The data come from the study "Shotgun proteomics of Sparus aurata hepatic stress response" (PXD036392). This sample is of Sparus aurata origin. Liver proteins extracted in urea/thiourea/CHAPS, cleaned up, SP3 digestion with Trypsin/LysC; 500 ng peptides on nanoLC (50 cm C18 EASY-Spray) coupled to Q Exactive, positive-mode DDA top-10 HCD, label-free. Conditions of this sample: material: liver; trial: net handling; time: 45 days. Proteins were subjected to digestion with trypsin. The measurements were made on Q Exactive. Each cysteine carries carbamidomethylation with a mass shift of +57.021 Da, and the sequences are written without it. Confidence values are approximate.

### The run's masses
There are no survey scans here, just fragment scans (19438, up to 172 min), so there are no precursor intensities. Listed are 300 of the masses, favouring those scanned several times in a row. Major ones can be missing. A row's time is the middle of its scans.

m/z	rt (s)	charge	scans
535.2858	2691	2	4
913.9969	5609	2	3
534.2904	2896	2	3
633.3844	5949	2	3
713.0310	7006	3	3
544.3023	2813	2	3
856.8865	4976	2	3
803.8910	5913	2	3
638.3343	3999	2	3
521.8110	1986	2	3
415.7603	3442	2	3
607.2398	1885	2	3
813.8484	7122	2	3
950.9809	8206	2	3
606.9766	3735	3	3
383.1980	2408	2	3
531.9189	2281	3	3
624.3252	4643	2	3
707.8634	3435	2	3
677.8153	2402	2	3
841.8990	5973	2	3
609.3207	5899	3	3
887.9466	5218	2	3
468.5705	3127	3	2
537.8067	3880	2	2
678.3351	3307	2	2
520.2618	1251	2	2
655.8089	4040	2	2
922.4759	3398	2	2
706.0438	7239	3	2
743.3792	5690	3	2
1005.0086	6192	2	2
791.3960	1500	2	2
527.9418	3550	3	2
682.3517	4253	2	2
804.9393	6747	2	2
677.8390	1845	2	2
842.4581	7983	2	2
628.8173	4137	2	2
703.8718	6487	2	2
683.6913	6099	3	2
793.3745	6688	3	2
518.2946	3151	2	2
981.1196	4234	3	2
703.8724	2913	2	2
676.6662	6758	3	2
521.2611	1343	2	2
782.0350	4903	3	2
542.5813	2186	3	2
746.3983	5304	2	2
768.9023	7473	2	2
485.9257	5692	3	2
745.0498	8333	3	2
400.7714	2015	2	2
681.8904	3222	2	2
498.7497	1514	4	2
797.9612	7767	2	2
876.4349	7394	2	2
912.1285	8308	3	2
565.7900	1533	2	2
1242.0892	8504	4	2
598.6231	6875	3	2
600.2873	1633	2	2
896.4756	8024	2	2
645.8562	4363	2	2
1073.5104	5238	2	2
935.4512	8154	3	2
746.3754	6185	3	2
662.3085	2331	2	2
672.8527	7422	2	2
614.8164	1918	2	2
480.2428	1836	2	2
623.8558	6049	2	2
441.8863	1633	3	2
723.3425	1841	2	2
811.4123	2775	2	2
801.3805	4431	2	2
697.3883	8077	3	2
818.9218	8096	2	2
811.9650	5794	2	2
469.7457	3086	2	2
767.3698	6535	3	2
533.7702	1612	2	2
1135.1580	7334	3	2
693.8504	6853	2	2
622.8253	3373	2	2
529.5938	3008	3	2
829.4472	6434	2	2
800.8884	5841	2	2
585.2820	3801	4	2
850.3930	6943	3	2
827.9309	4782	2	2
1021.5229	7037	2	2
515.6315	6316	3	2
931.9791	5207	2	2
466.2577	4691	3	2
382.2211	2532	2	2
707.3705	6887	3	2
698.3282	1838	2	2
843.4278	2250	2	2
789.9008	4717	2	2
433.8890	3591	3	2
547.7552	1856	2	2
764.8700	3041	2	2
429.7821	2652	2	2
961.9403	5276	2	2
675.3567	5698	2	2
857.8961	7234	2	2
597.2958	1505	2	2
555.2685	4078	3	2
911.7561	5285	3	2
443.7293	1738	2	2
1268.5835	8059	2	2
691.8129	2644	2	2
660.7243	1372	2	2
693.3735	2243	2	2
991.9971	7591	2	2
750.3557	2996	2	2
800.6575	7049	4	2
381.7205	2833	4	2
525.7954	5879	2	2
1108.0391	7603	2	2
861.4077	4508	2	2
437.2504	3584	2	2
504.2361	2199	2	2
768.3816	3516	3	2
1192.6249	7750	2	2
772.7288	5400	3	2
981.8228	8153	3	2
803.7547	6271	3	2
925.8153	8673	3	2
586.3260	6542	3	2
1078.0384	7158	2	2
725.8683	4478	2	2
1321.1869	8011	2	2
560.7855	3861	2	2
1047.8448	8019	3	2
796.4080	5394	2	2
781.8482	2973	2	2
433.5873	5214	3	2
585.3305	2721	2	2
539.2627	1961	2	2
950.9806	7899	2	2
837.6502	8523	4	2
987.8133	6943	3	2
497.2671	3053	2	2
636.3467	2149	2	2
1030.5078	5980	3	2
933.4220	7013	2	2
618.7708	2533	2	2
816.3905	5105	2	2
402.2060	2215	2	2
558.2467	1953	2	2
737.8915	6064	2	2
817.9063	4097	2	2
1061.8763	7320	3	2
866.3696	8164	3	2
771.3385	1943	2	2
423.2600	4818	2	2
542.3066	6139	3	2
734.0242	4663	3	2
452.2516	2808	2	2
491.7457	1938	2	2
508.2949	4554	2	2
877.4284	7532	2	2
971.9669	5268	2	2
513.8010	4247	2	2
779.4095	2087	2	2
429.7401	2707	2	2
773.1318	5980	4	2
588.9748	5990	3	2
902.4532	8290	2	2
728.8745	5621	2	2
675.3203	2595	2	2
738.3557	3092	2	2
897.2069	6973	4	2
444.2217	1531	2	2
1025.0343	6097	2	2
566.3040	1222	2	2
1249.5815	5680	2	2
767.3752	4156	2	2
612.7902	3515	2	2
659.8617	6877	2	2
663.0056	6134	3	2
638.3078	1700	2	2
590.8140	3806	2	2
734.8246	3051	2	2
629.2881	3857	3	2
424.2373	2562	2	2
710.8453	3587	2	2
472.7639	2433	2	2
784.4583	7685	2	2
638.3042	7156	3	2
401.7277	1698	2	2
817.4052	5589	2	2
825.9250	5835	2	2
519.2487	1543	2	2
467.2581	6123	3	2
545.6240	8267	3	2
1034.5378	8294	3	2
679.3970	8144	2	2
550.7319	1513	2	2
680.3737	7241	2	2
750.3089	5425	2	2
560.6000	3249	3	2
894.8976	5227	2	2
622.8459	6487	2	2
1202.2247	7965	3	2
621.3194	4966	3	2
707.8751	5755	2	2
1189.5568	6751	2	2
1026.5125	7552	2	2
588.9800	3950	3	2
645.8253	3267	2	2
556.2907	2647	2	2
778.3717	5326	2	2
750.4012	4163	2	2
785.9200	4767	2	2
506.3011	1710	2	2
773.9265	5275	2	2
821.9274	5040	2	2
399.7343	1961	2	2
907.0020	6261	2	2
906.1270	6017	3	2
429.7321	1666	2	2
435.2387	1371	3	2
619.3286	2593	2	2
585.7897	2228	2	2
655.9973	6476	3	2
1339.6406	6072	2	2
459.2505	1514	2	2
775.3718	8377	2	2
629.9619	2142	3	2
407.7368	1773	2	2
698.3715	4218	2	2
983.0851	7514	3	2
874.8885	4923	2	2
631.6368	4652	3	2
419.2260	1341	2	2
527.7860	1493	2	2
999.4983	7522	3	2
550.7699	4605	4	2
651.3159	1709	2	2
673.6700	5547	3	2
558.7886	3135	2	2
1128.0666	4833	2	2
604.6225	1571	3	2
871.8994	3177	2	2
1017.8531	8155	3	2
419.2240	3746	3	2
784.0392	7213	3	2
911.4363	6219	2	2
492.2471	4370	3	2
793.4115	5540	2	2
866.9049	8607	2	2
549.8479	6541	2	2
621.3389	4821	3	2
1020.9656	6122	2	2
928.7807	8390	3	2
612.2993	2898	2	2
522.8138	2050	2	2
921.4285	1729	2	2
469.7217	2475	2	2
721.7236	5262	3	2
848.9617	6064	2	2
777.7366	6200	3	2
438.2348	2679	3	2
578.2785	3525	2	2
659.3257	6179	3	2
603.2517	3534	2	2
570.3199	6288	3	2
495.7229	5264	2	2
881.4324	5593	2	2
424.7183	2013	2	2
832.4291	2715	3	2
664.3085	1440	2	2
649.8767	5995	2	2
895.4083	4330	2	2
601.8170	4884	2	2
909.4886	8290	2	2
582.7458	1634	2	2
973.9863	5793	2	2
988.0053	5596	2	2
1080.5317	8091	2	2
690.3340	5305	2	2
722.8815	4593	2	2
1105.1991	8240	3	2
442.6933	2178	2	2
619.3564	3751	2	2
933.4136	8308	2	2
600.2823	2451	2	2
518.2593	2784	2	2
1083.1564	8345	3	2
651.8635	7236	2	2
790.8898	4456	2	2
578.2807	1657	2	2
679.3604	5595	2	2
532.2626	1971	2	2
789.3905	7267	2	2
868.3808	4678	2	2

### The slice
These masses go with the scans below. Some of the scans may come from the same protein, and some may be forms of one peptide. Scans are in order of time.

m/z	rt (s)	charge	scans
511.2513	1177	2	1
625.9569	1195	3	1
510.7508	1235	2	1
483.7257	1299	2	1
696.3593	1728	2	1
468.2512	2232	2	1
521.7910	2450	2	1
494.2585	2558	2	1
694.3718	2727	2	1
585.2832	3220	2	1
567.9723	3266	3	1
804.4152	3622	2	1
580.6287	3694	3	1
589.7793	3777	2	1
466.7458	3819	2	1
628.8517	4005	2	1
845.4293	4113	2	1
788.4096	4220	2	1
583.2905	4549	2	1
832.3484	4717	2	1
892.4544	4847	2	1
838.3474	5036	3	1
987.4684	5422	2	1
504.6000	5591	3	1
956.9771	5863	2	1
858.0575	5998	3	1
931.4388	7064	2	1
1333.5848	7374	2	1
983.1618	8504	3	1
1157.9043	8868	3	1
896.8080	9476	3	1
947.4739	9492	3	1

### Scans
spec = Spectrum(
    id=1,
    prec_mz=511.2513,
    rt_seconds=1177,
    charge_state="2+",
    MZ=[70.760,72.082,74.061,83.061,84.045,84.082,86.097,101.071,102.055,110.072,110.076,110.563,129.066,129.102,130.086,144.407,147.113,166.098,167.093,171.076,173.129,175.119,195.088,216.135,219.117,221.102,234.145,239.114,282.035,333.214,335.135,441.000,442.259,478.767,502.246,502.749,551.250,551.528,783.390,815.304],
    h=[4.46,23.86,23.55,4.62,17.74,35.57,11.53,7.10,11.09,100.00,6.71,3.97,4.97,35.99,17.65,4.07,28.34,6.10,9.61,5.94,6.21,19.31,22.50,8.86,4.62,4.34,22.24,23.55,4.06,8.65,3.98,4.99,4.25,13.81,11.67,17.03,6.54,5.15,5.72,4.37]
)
Best candidate: HTFSSEVSK, probability 98%
Source protein: Protein disulfide-isomerase A4 (PDIA4, A0A671WKI0)
Annotation:
- immonium V, 72.082
- immonium T, 74.061
- immonium E-18, 84.045
- immonium K-17, 84.082
- immonium E, 102.055
- immonium H, 110.072
- y_1-18, 129.102
- y_1-17, 130.086
- y_1, 147.113
- y_2-18, 216.135
- b_2-18, 221.102
- y_2, 234.145
- b_2, 239.114
- y_3, 333.214
- parent-18^2+, 502.246
- y_7, 783.390

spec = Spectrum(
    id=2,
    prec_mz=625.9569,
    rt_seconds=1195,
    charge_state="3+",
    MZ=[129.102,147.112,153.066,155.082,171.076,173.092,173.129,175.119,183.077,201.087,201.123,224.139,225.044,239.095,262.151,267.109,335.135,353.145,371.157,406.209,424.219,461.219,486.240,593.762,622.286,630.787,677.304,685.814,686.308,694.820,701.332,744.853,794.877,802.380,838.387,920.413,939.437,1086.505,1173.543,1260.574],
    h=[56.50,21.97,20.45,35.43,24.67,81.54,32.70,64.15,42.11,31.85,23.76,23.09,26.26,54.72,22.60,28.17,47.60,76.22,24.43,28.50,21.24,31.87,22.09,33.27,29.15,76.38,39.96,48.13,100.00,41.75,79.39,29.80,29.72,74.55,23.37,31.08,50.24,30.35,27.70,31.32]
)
Best candidate: EASTVQSSFHTSQSHSR, probability 99%
Source protein: Plakophilin 3b (LOC115579851, A0A671UC39)
Annotation:
- a_2, 173.092
- internal TV-28, 173.129
- y_1, 175.119
- b_2-18, 183.077
- b_2, 201.087
- internal TV, 201.123
- y_2, 262.151
- b_4-18, 371.157
- y_8-18^2+, 461.219
- y_4, 486.240
- y_11^2+, 630.787
- y_12-18^2+, 685.814
- y_12^2+, 694.820
- y_6, 701.332
- y_14^2+, 794.877
- y_7, 802.380
- y_15^2+, 838.387
- y_8, 939.437
- y_9, 1086.505
- y_10, 1173.543
- y_11, 1260.574

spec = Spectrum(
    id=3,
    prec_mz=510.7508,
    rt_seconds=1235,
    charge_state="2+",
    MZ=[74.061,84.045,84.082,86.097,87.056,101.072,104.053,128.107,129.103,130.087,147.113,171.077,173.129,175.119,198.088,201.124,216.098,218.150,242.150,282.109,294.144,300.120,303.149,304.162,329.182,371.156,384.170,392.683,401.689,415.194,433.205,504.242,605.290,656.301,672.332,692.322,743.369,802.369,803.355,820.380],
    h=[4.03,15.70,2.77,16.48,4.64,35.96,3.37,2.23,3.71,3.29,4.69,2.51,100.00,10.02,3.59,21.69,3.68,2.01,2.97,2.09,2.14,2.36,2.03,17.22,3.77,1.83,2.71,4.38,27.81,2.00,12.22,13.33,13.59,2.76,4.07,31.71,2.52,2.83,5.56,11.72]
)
Best candidate: SLQSTAEER, probability 99%
Source protein: Ribosomal protein L15 (RPL15, A0A671W7R3)
Annotation:
- immonium T, 74.061
- immonium E-18, 84.045
- immonium L/I, 86.097
- immonium Q, 101.072
- a_2, 173.129
- y_1, 175.119
- internal QS-18, 198.088
- b_2, 201.124
- internal QS, 216.098
- internal LQ, 242.150
- y_5-18^2+, 294.144
- y_5^2+, 303.149
- y_2, 304.162
- b_3, 329.182
- y_7-18^2+, 401.689
- y_3-18, 415.194
- y_3, 433.205
- y_4, 504.242
- y_5, 605.290
- y_6, 692.322
- y_7-18, 802.369
- y_7-17, 803.355
- y_7, 820.380

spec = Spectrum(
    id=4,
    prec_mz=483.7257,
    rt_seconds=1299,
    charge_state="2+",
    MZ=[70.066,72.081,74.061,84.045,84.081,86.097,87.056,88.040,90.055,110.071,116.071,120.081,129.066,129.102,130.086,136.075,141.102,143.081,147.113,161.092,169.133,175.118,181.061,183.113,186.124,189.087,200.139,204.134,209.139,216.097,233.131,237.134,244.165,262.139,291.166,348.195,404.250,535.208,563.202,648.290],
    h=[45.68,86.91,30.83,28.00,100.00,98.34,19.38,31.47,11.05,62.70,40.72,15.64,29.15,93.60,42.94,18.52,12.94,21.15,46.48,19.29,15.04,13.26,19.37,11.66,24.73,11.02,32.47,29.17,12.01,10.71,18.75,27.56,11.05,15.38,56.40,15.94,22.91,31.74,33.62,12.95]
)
Best candidate: [-17.0265]-QCGPHISGK, probability 75% / anything else, probability 25%
Source protein: Profilin (LOC115578193, A0A671WUP5), if the peptide is right
Annotation:
- immonium P, 70.066
- a_1, 84.045
- immonium K-17, 84.081
- immonium L/I, 86.097
- immonium H, 110.071
- y_1-18, 129.102
- y_1-17, 130.086
- y_1, 147.113
- y_2-18, 186.124
- y_2, 204.134
- y_3, 291.166
- y_7^2+, 348.195
- y_4, 404.250
- a_5, 535.208
- b_5, 563.202

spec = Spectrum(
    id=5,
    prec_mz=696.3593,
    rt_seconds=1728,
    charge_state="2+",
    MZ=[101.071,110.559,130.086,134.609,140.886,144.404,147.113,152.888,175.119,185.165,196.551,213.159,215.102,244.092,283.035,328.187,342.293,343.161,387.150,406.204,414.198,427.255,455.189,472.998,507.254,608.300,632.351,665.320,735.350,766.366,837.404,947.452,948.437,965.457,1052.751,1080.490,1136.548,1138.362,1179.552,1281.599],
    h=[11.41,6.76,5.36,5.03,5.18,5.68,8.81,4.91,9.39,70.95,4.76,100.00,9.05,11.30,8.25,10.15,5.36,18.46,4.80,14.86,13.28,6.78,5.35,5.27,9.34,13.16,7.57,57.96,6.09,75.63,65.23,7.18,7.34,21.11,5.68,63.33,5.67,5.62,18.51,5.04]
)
Best candidate: VLVDQATGTTGSSR, probability 99%
Source protein: ELAV-like protein (ELAVL1, A0A671V947)
Annotation:
- immonium Q, 101.071
- y_1, 175.119
- a_2, 185.165
- b_2, 213.159
- internal VD, 215.102
- internal DQ, 244.092
- internal LVD, 328.187
- internal VDQ, 343.161
- y_4, 406.204
- internal VDQA, 414.198
- b_4, 427.255
- y_5, 507.254
- y_6, 608.300
- y_7, 665.320
- y_8, 766.366
- y_9, 837.404
- y_10-18, 947.452
- y_10-17, 948.437
- y_10, 965.457
- y_11, 1080.490
- y_12, 1179.552

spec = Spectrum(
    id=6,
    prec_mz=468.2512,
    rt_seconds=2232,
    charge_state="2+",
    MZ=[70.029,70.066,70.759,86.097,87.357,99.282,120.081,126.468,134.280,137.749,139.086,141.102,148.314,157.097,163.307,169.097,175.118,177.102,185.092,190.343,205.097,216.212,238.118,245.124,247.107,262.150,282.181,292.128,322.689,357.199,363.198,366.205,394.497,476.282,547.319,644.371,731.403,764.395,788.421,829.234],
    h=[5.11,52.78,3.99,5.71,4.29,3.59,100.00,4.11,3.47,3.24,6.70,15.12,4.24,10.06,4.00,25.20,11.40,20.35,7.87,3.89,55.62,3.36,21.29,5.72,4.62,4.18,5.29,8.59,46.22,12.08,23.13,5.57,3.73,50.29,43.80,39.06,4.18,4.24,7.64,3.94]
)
Best candidate: FGSPALTSR, probability 99%
Source protein: Serine hydroxymethyltransferase (SHMT1, A0A671WIA5)
Annotation:
- immonium P, 70.066
- immonium L/I, 86.097
- immonium F, 120.081
- internal PA-28, 141.102
- internal SP-28, 157.097
- internal PA, 169.097
- y_1, 175.118
- a_2, 177.102
- internal SP, 185.092
- b_2, 205.097
- y_2-17, 245.124
- y_2, 262.150
- internal PAL, 282.181
- b_3, 292.128
- y_6^2+, 322.689
- y_7-18^2+, 357.199
- y_3, 363.198
- y_7^2+, 366.205
- y_4, 476.282
- y_5, 547.319
- y_6, 644.371
- y_7, 731.403
- y_8, 788.421

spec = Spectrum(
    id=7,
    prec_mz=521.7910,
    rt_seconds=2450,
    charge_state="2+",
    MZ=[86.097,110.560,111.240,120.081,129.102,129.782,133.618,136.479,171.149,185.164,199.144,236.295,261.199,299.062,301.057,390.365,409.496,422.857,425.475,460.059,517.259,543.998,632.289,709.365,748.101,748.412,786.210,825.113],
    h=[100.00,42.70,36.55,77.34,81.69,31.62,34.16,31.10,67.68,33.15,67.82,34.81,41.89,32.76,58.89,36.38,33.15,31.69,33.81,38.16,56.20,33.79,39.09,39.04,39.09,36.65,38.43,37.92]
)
Best candidate: VVIVDPDTGK, probability 90%
Source protein: Desmoplakin (DSP, A0A671Y523)
Annotation:
- immonium L/I, 86.097
- y_1-18, 129.102
- a_2, 171.149
- b_2, 199.144
- y_5, 517.259
- y_6, 632.289

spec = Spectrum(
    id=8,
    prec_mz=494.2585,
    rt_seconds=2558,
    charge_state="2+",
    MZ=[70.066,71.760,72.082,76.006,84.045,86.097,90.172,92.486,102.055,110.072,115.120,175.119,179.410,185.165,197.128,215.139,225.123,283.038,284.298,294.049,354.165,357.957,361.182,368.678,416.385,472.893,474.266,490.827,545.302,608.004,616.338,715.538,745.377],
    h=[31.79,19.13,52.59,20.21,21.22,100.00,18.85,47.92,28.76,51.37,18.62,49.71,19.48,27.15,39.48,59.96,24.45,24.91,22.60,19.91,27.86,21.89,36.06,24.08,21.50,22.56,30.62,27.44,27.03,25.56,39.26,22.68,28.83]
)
Best candidate: ELEAALADR, probability 98%
Source protein: MICOS complex subunit MIC60 (IMMT, A0A671VUM2)
Annotation:
- immonium E-18, 84.045
- immonium L/I, 86.097
- a_1, 102.055
- y_1, 175.119
- a_2, 215.139
- b_2-18, 225.123
- b_3-18, 354.165
- y_3, 361.182
- y_4, 474.266
- y_5, 545.302
- y_6, 616.338
- y_7, 745.377

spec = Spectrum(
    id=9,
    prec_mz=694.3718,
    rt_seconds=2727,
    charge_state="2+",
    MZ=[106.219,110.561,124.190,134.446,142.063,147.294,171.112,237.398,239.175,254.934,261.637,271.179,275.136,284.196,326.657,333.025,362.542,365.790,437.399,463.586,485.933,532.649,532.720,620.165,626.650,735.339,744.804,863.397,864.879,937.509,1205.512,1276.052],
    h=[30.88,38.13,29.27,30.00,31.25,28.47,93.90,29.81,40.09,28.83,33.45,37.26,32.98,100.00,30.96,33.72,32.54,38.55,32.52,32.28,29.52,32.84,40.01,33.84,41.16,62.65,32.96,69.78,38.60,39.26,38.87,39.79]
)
Best candidate: VALLQQSQNQMK, probability 90%
Source protein: Moesin a (MSN, A0A671WQX7)
Annotation:
- b_2, 171.112
- b_3, 284.196
- y_6, 735.339
- y_7, 863.397

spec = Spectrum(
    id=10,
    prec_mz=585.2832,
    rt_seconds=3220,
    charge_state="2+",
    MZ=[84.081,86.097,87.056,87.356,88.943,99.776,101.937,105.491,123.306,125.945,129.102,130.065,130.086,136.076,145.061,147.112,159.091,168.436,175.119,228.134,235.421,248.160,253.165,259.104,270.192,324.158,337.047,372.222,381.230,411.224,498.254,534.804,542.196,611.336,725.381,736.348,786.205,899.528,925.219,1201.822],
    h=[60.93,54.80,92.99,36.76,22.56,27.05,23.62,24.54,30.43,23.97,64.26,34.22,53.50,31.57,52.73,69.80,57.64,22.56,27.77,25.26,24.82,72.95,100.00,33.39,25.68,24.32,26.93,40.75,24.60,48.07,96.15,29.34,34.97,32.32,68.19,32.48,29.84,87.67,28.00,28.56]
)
Best candidate: SGNWNISYTK, probability 99%
Source protein: C-1-tetrahydrofolate synthase, cytoplasmic (MTHFD1, A0A671XDP2)
Annotation:
- immonium K-17, 84.081
- immonium L/I, 86.097
- immonium N, 87.056
- y_1-18, 129.102
- y_1-17, 130.086
- immonium Y, 136.076
- b_2, 145.061
- y_1, 147.112
- immonium W, 159.091
- internal NI, 228.134
- y_2, 248.160
- b_3, 259.104
- y_3, 411.224
- y_4, 498.254
- b_5-17, 542.196
- y_5, 611.336
- y_6, 725.381

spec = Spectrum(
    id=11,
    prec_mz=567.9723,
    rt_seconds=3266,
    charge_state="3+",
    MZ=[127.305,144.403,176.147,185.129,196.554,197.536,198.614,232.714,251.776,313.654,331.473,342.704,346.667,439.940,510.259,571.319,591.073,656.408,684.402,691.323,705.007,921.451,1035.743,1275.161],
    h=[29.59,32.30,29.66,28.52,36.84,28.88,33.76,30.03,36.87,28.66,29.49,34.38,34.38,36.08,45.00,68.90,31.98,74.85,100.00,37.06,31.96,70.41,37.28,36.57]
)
Best candidate: ALRETLPSEQDLTTK, probability 90%
Source protein: Proteasome subunit alpha type (PSMA1, A0A671YN64)
Annotation:
- b_2, 185.129
- b_6^2+, 342.704
- b_5, 571.319
- a_6, 656.408
- b_6, 684.402
- y_8, 921.451

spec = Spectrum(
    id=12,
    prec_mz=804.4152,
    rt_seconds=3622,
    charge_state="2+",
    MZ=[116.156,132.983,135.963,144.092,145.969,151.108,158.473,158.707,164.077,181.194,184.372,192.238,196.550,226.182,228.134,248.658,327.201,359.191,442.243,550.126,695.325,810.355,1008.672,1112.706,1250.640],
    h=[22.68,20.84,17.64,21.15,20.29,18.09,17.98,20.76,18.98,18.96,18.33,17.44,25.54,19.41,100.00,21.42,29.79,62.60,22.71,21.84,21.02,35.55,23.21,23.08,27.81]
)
Best candidate: GAVVIDCGINHIPDK, probability 60% / anything else, probability 40%
Source protein: C-1-tetrahydrofolate synthase, cytoplasmic (MTHFD1, A0A671XDP2), if the peptide is right
Annotation:
- b_3, 228.134
- b_4, 327.201
- y_3, 359.191

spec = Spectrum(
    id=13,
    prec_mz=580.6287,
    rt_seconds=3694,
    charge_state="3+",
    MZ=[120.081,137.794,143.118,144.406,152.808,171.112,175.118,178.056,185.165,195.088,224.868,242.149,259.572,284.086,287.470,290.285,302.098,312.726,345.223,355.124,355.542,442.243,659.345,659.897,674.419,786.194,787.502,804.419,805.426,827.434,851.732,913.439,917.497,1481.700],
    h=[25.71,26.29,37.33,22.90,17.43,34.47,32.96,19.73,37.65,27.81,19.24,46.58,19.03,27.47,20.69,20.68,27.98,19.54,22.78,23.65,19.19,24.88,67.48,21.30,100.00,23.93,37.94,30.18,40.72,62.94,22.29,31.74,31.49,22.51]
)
Best candidate: IVYGHLDDPAGQEIGR, probability 90%
Source protein: Aconitate hydratase, mitochondrial (ACO2, A0A671VX76)
Annotation:
- y_1, 175.118
- a_2, 185.165
- y_3, 345.223
- y_6, 659.345
- y_8, 827.434
- b_8, 913.439

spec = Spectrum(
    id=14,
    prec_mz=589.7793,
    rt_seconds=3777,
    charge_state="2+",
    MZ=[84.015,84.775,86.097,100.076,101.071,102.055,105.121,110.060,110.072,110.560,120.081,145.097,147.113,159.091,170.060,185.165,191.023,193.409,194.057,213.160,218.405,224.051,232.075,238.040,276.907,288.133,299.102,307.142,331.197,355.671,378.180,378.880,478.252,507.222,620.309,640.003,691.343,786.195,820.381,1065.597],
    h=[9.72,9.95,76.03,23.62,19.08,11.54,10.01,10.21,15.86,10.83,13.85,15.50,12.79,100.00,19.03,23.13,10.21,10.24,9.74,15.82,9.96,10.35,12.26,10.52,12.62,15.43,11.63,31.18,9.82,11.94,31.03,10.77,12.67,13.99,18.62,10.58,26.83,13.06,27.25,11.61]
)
Best candidate: ATWEALEACK, probability 99%
Source protein: NADP-dependent oxidoreductase domain-containing protein (LOC115595426, A0A671V8K8)
Annotation:
- immonium L/I, 86.097
- immonium E, 102.055
- a_2, 145.097
- y_1, 147.113
- immonium W, 159.091
- internal AC, 232.075
- internal TW, 288.133
- y_2, 307.142
- y_3, 378.180
- y_4, 507.222
- y_5, 620.309
- y_6, 691.343
- y_7, 820.381

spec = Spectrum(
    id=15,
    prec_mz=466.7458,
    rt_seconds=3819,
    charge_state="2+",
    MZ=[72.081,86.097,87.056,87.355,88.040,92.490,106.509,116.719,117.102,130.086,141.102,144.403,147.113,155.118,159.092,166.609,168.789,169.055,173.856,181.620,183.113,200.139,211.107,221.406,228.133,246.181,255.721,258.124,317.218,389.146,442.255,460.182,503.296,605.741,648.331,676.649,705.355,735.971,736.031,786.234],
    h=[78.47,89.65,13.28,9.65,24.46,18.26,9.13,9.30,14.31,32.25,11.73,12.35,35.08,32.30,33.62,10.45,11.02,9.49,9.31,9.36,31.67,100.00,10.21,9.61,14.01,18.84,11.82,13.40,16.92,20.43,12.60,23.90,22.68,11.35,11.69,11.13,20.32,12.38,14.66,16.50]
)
Best candidate: NLSDWAVK, probability 85% / anything else, probability 15%
Source protein: Si:ch211-153b23.5 (si:ch211-153b23.5, A0A671W9C1)
Annotation:
- immonium V, 72.081
- immonium L/I, 86.097
- a_1, 87.056
- immonium D, 88.040
- y_1-17, 130.086
- y_1, 147.113
- immonium W, 159.092
- a_2, 200.139
- b_2-17, 211.107
- b_2, 228.133
- y_2, 246.181
- internal WA, 258.124
- y_3, 317.218
- internal SDW, 389.146
- internal SDWA, 460.182
- y_4, 503.296
- y_6, 705.355

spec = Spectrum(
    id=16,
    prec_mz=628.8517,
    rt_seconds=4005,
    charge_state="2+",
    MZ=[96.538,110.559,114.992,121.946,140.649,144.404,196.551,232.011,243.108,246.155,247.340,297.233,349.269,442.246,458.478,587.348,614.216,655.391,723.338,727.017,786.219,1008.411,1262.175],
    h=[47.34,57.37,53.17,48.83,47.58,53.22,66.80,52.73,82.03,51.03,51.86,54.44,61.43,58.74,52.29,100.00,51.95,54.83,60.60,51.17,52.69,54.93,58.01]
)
Best candidate: ANGLNTVVLEAR, probability 90%
Source protein: Amine oxidase (mao, A0A671TPY8)
Annotation:
- b_3, 243.108
- y_2, 246.155
- y_8-18^2+, 442.246
- y_5, 587.348

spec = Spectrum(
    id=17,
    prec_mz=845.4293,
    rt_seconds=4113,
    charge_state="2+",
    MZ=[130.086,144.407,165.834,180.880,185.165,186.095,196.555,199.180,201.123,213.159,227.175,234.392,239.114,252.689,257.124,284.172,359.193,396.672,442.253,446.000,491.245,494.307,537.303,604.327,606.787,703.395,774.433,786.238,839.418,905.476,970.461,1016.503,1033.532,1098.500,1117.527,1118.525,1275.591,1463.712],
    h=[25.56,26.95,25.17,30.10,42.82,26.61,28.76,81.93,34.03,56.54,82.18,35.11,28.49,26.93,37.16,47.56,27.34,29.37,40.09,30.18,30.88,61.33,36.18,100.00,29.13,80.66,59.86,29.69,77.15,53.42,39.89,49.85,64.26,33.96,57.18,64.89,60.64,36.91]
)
Best candidate: LVTTSAFMCNAPIHK, probability 99%
Source protein: Si:ch211-153b23.5 (si:ch211-153b23.5, A0A671W9C1)
Annotation:
- y_1-17, 130.086
- a_2, 185.165
- b_2, 213.159
- y_2, 284.172
- y_4, 494.307
- y_7, 839.418
- y_8, 970.461
- y_9, 1117.527
- y_9 isotope, 1118.525
- y_11, 1275.591

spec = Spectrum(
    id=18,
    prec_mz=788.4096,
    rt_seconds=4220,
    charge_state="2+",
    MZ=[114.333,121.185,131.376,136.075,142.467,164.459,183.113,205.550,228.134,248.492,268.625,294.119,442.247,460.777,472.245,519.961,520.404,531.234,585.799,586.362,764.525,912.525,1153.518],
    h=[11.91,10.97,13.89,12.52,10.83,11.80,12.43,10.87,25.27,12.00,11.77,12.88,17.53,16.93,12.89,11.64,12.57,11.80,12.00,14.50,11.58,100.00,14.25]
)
Best candidate: LNYGTDPQTGQLLR, probability 60% / anything else, probability 40%
Source protein: FAD synthase (FLAD1, A0A671W929), if the peptide is right
Annotation:
- immonium Y, 136.075
- b_2, 228.134
- y_5, 586.362
- y_8, 912.525

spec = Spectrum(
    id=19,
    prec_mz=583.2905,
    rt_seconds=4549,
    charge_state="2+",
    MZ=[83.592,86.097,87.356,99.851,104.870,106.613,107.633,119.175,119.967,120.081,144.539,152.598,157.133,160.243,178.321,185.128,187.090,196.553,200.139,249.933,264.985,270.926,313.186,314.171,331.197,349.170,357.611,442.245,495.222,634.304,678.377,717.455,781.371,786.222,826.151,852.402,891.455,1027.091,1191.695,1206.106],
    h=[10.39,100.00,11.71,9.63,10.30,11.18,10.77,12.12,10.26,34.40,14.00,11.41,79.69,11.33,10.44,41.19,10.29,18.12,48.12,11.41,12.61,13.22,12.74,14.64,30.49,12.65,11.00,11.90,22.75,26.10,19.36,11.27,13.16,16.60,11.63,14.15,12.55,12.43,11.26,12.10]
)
Best candidate: ALEAFGLDSDK, probability 99%
Source protein: Serine hydroxymethyltransferase (SHMT1, A0A671WIA5)
Annotation:
- immonium L/I, 86.097
- immonium F, 120.081
- a_2, 157.133
- b_2, 185.128
- b_3, 314.171
- y_3, 349.170
- y_6, 634.304
- y_7, 781.371
- y_8, 852.402

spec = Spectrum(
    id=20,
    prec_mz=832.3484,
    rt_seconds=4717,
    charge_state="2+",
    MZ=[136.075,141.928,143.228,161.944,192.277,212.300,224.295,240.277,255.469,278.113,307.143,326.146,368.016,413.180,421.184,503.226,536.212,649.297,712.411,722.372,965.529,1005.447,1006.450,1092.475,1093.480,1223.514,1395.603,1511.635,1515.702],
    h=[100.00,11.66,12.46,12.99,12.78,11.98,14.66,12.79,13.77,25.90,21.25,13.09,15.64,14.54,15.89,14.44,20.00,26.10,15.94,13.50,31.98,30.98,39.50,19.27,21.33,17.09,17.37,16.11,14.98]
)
Best candidate: GGYYMSPCVLDNCK, probability 99%
Source protein: Aldehyde dehydrogenase 9 family, member A1a, tandem duplicate 1 (ALDH9A1, A0A671UY79)
Annotation:
- immonium Y, 136.075
- b_3, 278.113
- y_2, 307.143
- y_3, 421.184
- y_8^2+, 503.226
- y_4, 536.212
- y_5, 649.297
- y_8, 1005.447
- y_9, 1092.475
- y_9 isotope, 1093.480
- y_10, 1223.514

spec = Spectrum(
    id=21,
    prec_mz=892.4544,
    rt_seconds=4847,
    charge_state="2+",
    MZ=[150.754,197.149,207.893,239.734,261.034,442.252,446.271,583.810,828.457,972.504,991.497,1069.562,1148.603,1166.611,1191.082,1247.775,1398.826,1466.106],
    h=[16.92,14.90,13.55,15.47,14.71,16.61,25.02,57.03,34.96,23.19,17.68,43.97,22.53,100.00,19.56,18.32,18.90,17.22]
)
Best candidate: IGSVTCPPGSPLGDGLTR, probability 90%
Source protein: FGGY carbohydrate kinase domain-containing protein (FGGY, A0A671W453)
Annotation:
- y_4, 446.271
- y_12^2+, 583.810
- y_8, 828.457
- y_10, 972.504
- y_11, 1069.562
- y_12-18, 1148.603
- y_12, 1166.611

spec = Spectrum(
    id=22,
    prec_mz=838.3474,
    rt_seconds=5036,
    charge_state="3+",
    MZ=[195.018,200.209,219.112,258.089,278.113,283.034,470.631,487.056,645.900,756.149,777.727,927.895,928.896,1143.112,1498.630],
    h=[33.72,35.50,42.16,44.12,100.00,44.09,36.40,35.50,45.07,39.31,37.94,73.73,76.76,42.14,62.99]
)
Against scan 20, the neutral mass is about 849.34 Da heavier. The peaks in common include that scan's b_3. Shifted by that mass, divided by the ion's charge: that scan's y_5 to 1498.630 (y_12 here), y_8^2+ to 927.895 (y_15^2+ here).
Best candidate: GGYYMSPCVLDNCKDDMTCVK, probability 60% / anything else, probability 40%
Source protein: Aldehyde dehydrogenase 9 family, member A1a, tandem duplicate 1 (ALDH9A1, A0A671UY79), if the peptide is right
Annotation:
- b_3, 278.113
- y_15^2+, 927.895
- y_12, 1498.630

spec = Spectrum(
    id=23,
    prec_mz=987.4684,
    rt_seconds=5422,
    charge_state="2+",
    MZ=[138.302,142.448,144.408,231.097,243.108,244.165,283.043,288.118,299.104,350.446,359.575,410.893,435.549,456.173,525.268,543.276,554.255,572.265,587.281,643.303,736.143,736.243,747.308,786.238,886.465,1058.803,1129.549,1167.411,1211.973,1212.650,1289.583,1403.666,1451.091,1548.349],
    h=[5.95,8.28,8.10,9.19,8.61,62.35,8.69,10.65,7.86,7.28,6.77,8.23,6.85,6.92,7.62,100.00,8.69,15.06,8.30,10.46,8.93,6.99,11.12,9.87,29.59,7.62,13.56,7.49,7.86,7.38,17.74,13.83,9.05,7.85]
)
Best candidate: TEGANVLCGGEPFVPSDPK, probability 90%
Source protein: Aldehyde dehydrogenase 9 family, member A1a, tandem duplicate 1 (ALDH9A1, A0A671UY79)
Annotation:
- b_2, 231.097
- internal GAN, 243.108
- y_2, 244.165
- b_3, 288.118
- b_5-17, 456.173
- y_5-18, 525.268
- y_5, 543.276
- b_6-18, 554.255
- b_6, 572.265
- internal PFVPSD, 643.303
- y_8, 886.465
- y_11, 1129.549
- y_12, 1289.583

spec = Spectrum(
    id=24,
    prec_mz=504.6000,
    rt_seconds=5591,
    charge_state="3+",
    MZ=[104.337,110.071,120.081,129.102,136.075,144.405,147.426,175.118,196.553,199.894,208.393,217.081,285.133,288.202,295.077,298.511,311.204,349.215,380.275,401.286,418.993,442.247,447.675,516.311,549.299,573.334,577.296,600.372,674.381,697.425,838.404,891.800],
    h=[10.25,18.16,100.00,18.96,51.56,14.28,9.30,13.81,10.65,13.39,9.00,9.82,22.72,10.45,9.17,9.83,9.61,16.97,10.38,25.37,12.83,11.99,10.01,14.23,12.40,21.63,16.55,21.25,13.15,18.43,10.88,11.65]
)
Best candidate: KGDLYFNTGDLLR, probability 99%
Source protein: long-chain-fatty-acid--CoA ligase (zgc:101540, A0A671VW23)
Annotation:
- immonium F, 120.081
- immonium Y, 136.075
- y_1, 175.118
- y_2, 288.202
- y_3, 401.286
- y_4, 516.311
- a_5, 549.299
- y_5, 573.334
- b_5, 577.296
- y_6, 674.381
- b_7, 838.404

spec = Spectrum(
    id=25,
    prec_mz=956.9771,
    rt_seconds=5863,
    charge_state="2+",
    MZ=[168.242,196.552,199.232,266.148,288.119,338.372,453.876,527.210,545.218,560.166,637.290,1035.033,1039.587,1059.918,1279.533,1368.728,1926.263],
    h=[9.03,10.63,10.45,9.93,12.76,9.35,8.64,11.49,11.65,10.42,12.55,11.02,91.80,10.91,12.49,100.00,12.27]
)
Best candidate: TADADAPTMPLEGAVQAVR, probability 60% / anything else, probability 40%
Source protein: MICOS complex subunit MIC60 (IMMT, A0A671VUM2), if the peptide is right
Annotation:
- b_3, 288.119
- b_6-18, 527.210
- b_6, 545.218
- y_10, 1039.587
- y_13, 1368.728

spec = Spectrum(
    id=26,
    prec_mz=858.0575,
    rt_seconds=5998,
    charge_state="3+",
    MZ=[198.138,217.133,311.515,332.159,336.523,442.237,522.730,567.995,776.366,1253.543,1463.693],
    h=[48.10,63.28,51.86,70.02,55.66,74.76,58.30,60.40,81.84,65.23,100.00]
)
Best candidate: VMPFSTACNTPLSNFESHQNYK, probability 60% / anything else, probability 40%
Source protein: Isoleucine--tRNA ligase, cytoplasmic (IARS1, A0A671U5C9), if the peptide is right
Annotation:
- internal PFS, 332.159
- y_6, 776.366
- y_10, 1253.543
- y_12, 1463.693

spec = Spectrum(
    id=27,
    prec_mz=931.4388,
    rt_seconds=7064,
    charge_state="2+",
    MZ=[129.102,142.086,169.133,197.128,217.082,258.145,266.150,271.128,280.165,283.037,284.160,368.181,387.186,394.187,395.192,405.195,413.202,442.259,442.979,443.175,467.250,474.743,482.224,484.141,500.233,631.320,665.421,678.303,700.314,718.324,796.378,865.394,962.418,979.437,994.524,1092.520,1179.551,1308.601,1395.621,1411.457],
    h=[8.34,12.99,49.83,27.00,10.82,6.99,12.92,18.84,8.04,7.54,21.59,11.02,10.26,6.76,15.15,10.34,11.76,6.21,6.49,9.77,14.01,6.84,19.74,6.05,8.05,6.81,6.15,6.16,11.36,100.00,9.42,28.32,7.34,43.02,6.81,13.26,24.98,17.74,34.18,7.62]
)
Best candidate: [+42.0106]-VEPVSESINFPSEEEK, probability 99%
Source protein: Isoleucine--tRNA ligase, cytoplasmic (IARS1, A0A671U5C9)
Annotation:
- y_1-18, 129.102
- b_1, 142.086
- internal PV-28, 169.133
- internal PV, 197.128
- internal SE, 217.082
- y_2-18, 258.145
- internal PVS-18, 266.150
- b_2, 271.128
- internal PVS, 284.160
- b_3, 368.181
- y_3-18, 387.186
- y_3, 405.195
- internal EPVS, 413.202
- internal PSEE, 443.175
- b_4, 467.250
- internal PVSES, 500.233
- y_6-18, 700.314
- y_6, 718.324
- y_14^2+, 796.378
- y_7, 865.394
- y_8-17, 962.418
- y_8, 979.437
- y_9, 1092.520
- y_10, 1179.551
- y_11, 1308.601
- y_12, 1395.621

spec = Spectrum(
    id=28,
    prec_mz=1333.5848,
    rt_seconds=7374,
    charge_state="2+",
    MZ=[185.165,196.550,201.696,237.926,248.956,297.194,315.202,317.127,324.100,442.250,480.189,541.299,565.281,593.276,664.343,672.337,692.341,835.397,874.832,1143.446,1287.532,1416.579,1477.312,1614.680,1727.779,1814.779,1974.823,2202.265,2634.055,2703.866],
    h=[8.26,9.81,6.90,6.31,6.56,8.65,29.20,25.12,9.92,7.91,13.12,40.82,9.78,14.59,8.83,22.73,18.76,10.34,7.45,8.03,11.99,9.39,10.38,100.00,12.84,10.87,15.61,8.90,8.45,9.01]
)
Best candidate: VLYCGVCSLPTEYCEYMPEPAK, probability 99%
Source protein: Density-regulated protein (DENR, A0A671UNI0)
Annotation:
- a_2, 185.165
- y_3-18, 297.194
- y_3, 315.202
- internal CGV, 317.127
- internal YC, 324.100
- internal YCGV, 480.189
- y_5, 541.299
- a_5, 565.281
- b_5, 593.276
- a_6, 664.343
- y_6, 672.337
- b_6, 692.341
- y_7, 835.397
- y_10, 1287.532
- y_11, 1416.579
- y_13, 1614.680
- y_14, 1727.779
- y_15, 1814.779
- y_16, 1974.823

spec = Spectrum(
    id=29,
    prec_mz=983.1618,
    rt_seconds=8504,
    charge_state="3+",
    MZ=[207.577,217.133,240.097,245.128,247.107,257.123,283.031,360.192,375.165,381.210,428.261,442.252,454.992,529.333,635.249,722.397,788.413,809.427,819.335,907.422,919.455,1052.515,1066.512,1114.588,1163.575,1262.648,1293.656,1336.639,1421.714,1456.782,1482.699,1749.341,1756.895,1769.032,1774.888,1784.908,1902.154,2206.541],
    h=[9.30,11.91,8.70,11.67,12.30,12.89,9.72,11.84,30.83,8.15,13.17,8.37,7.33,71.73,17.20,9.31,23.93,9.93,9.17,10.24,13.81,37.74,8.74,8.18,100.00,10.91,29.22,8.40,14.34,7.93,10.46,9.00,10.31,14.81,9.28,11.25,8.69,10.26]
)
Best candidate: RGTLFFSNEIQQYTVPFMGSDPSVVK, probability 90%
Source protein: Saccharopine dehydrogenase-like oxidoreductase (SCCPDH, A0A671UW85)
Annotation:
- internal PF-28, 217.133
- internal PF, 245.128
- internal QQ, 257.123
- b_4, 428.261
- y_5, 529.333
- internal PFMGSD, 635.249
- b_6, 722.397
- y_8, 788.413
- b_7, 809.427
- y_9, 919.455
- b_9, 1052.515
- y_10, 1066.512
- y_11, 1163.575
- y_12, 1262.648
- b_11, 1293.656
- b_12, 1421.714
- a_15, 1756.895
- b_15, 1784.908

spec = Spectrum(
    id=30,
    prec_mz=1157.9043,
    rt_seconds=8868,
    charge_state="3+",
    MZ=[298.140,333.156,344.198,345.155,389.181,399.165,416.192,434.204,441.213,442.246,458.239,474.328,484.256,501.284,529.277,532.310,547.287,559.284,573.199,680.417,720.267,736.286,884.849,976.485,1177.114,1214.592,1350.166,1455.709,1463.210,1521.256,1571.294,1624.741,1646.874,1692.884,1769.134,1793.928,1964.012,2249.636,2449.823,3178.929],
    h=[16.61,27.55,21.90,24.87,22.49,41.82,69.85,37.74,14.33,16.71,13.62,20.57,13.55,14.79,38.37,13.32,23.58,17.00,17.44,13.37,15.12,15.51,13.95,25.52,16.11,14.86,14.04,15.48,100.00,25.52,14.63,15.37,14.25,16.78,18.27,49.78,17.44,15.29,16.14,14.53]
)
Best candidate: ANFTLPEACDFLEAVTYAELQREEAETLLK, probability 90%
Source protein: Heterogeneous nuclear ribonucleoprotein U like 1 (HNRNPUL1, A0A671XLI7)
Annotation:
- internal PEA, 298.140
- b_3, 333.156
- b_4-18, 416.192
- b_4, 434.204
- y_8-17^2+, 458.239
- y_4, 474.328
- b_5-18, 529.277
- b_5, 547.287
- internal PEACD, 573.199
- internal PEACDF, 720.267
- y_20^2+, 1177.114
- y_23^2+, 1350.166
- y_25^2+, 1463.210
- y_14, 1692.884
- y_15, 1793.928

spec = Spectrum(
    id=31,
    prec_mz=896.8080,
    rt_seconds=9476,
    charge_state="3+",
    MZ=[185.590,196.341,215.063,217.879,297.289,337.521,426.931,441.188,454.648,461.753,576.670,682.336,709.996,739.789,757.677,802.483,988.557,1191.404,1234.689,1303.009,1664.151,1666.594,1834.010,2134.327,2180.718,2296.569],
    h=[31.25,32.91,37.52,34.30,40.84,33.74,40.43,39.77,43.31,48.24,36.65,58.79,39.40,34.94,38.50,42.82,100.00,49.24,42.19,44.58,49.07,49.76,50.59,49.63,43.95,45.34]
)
Best candidate: EGDPVALFLANEPSFIWTWLALAK, probability 60% / anything else, probability 40%
Source protein: long-chain-fatty-acid--CoA ligase (zgc:101540, A0A671VW23), if the peptide is right
Annotation:
- b_7, 682.336
- y_7, 802.483
- y_8, 988.557

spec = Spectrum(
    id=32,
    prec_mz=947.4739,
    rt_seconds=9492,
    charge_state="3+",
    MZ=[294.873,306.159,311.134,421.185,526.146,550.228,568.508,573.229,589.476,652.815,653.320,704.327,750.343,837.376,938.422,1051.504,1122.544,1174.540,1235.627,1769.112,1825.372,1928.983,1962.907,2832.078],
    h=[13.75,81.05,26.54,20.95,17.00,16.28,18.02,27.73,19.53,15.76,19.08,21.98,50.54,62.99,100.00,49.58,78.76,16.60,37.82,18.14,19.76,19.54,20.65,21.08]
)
Best candidate: EAQFDITVASEIMAVLALTSSLEDMR, probability 90%
Source protein: C-1-tetrahydrofolate synthase, cytoplasmic (MTHFD1, A0A671XDP2)
Annotation:
- y_2, 306.159
- b_3-18, 311.134
- y_3, 421.185
- y_4, 550.228
- b_5-18, 573.229
- b_6, 704.327
- y_6, 750.343
- y_7, 837.376
- y_8, 938.422
- y_9, 1051.504
- y_10, 1122.544
- y_11, 1235.627

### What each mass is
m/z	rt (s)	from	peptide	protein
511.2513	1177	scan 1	HTFSSEVSK	PDIA4
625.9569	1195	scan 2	EASTVQSSFHTSQSHSR	Plakophilin 3b (A0A671UC39)
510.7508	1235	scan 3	SLQSTAEER	RPL15
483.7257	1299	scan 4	[-17.0265]-QCGPHISGK (uncertain)	Profilin (A0A671WUP5), if the peptide is right
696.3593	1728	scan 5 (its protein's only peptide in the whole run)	VLVDQATGTTGSSR	ELAVL1 (rests on one peptide)
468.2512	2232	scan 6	FGSPALTSR	SHMT1
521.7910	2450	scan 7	VVIVDPDTGK	DSP
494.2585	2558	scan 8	ELEAALADR	IMMT
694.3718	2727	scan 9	VALLQQSQNQMK	MSN
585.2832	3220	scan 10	SGNWNISYTK	MTHFD1
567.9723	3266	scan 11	ALRETLPSEQDLTTK	PSMA1
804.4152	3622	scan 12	GAVVIDCGINHIPDK (uncertain)	MTHFD1, if the peptide is right
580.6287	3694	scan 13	IVYGHLDDPAGQEIGR	ACO2
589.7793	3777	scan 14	ATWEALEACK	NADP-dependent oxidoreductase domain-containing protein (A0A671V8K8)
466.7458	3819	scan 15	NLSDWAVK	si:ch211-153b23.5
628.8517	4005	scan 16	ANGLNTVVLEAR	mao
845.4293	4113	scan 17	LVTTSAFMCNAPIHK	si:ch211-153b23.5
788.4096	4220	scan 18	LNYGTDPQTGQLLR (uncertain)	FLAD1, if the peptide is right
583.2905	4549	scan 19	ALEAFGLDSDK	SHMT1
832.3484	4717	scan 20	GGYYMSPCVLDNCK	ALDH9A1
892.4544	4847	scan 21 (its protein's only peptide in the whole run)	IGSVTCPPGSPLGDGLTR	FGGY (rests on one peptide)
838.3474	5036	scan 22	GGYYMSPCVLDNCKDDMTCVK (uncertain)	ALDH9A1, if the peptide is right
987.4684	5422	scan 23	TEGANVLCGGEPFVPSDPK	ALDH9A1
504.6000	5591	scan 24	KGDLYFNTGDLLR	long-chain-fatty-acid--CoA ligase (A0A671VW23)
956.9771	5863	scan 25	TADADAPTMPLEGAVQAVR (uncertain)	IMMT, if the peptide is right
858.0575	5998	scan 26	VMPFSTACNTPLSNFESHQNYK (uncertain)	IARS1, if the peptide is right
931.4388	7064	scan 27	[+42.0106]-VEPVSESINFPSEEEK	IARS1
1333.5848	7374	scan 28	VLYCGVCSLPTEYCEYMPEPAK	DENR
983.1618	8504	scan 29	RGTLFFSNEIQQYTVPFMGSDPSVVK	SCCPDH
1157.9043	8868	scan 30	ANFTLPEACDFLEAVTYAELQREEAETLLK	HNRNPUL1
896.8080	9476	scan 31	EGDPVALFLANEPSFIWTWLALAK (uncertain)	long-chain-fatty-acid--CoA ligase (A0A671VW23), if the peptide is right
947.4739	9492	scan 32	EAQFDITVASEIMAVLALTSSLEDMR	MTHFD1

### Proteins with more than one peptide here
- Scans 6 and 19: 2 peptides of Serine hydroxymethyltransferase (SHMT1, A0A671WIA5). These scans cover residues 102-112 and 404-412 of its 485 residues.
- Scans 10 and 32: 2 peptides of C-1-tetrahydrofolate synthase, cytoplasmic (MTHFD1, A0A671XDP2). These scans cover residues 299-308 and 557-582 of its 934 residues. Scan 12 may belong here too.
- Scans 15 and 17: 2 peptides of Si:ch211-153b23.5 (si:ch211-153b23.5, A0A671W9C1). These scans cover residues 101-108 and 194-208 of its 224 residues.
- Scans 20 and 23: 2 peptides of Aldehyde dehydrogenase 9 family, member A1a, tandem duplicate 1 (ALDH9A1, A0A671UY79). These scans cover residues 482-500 and 503-516 of its 628 residues. Scan 22 may belong here too.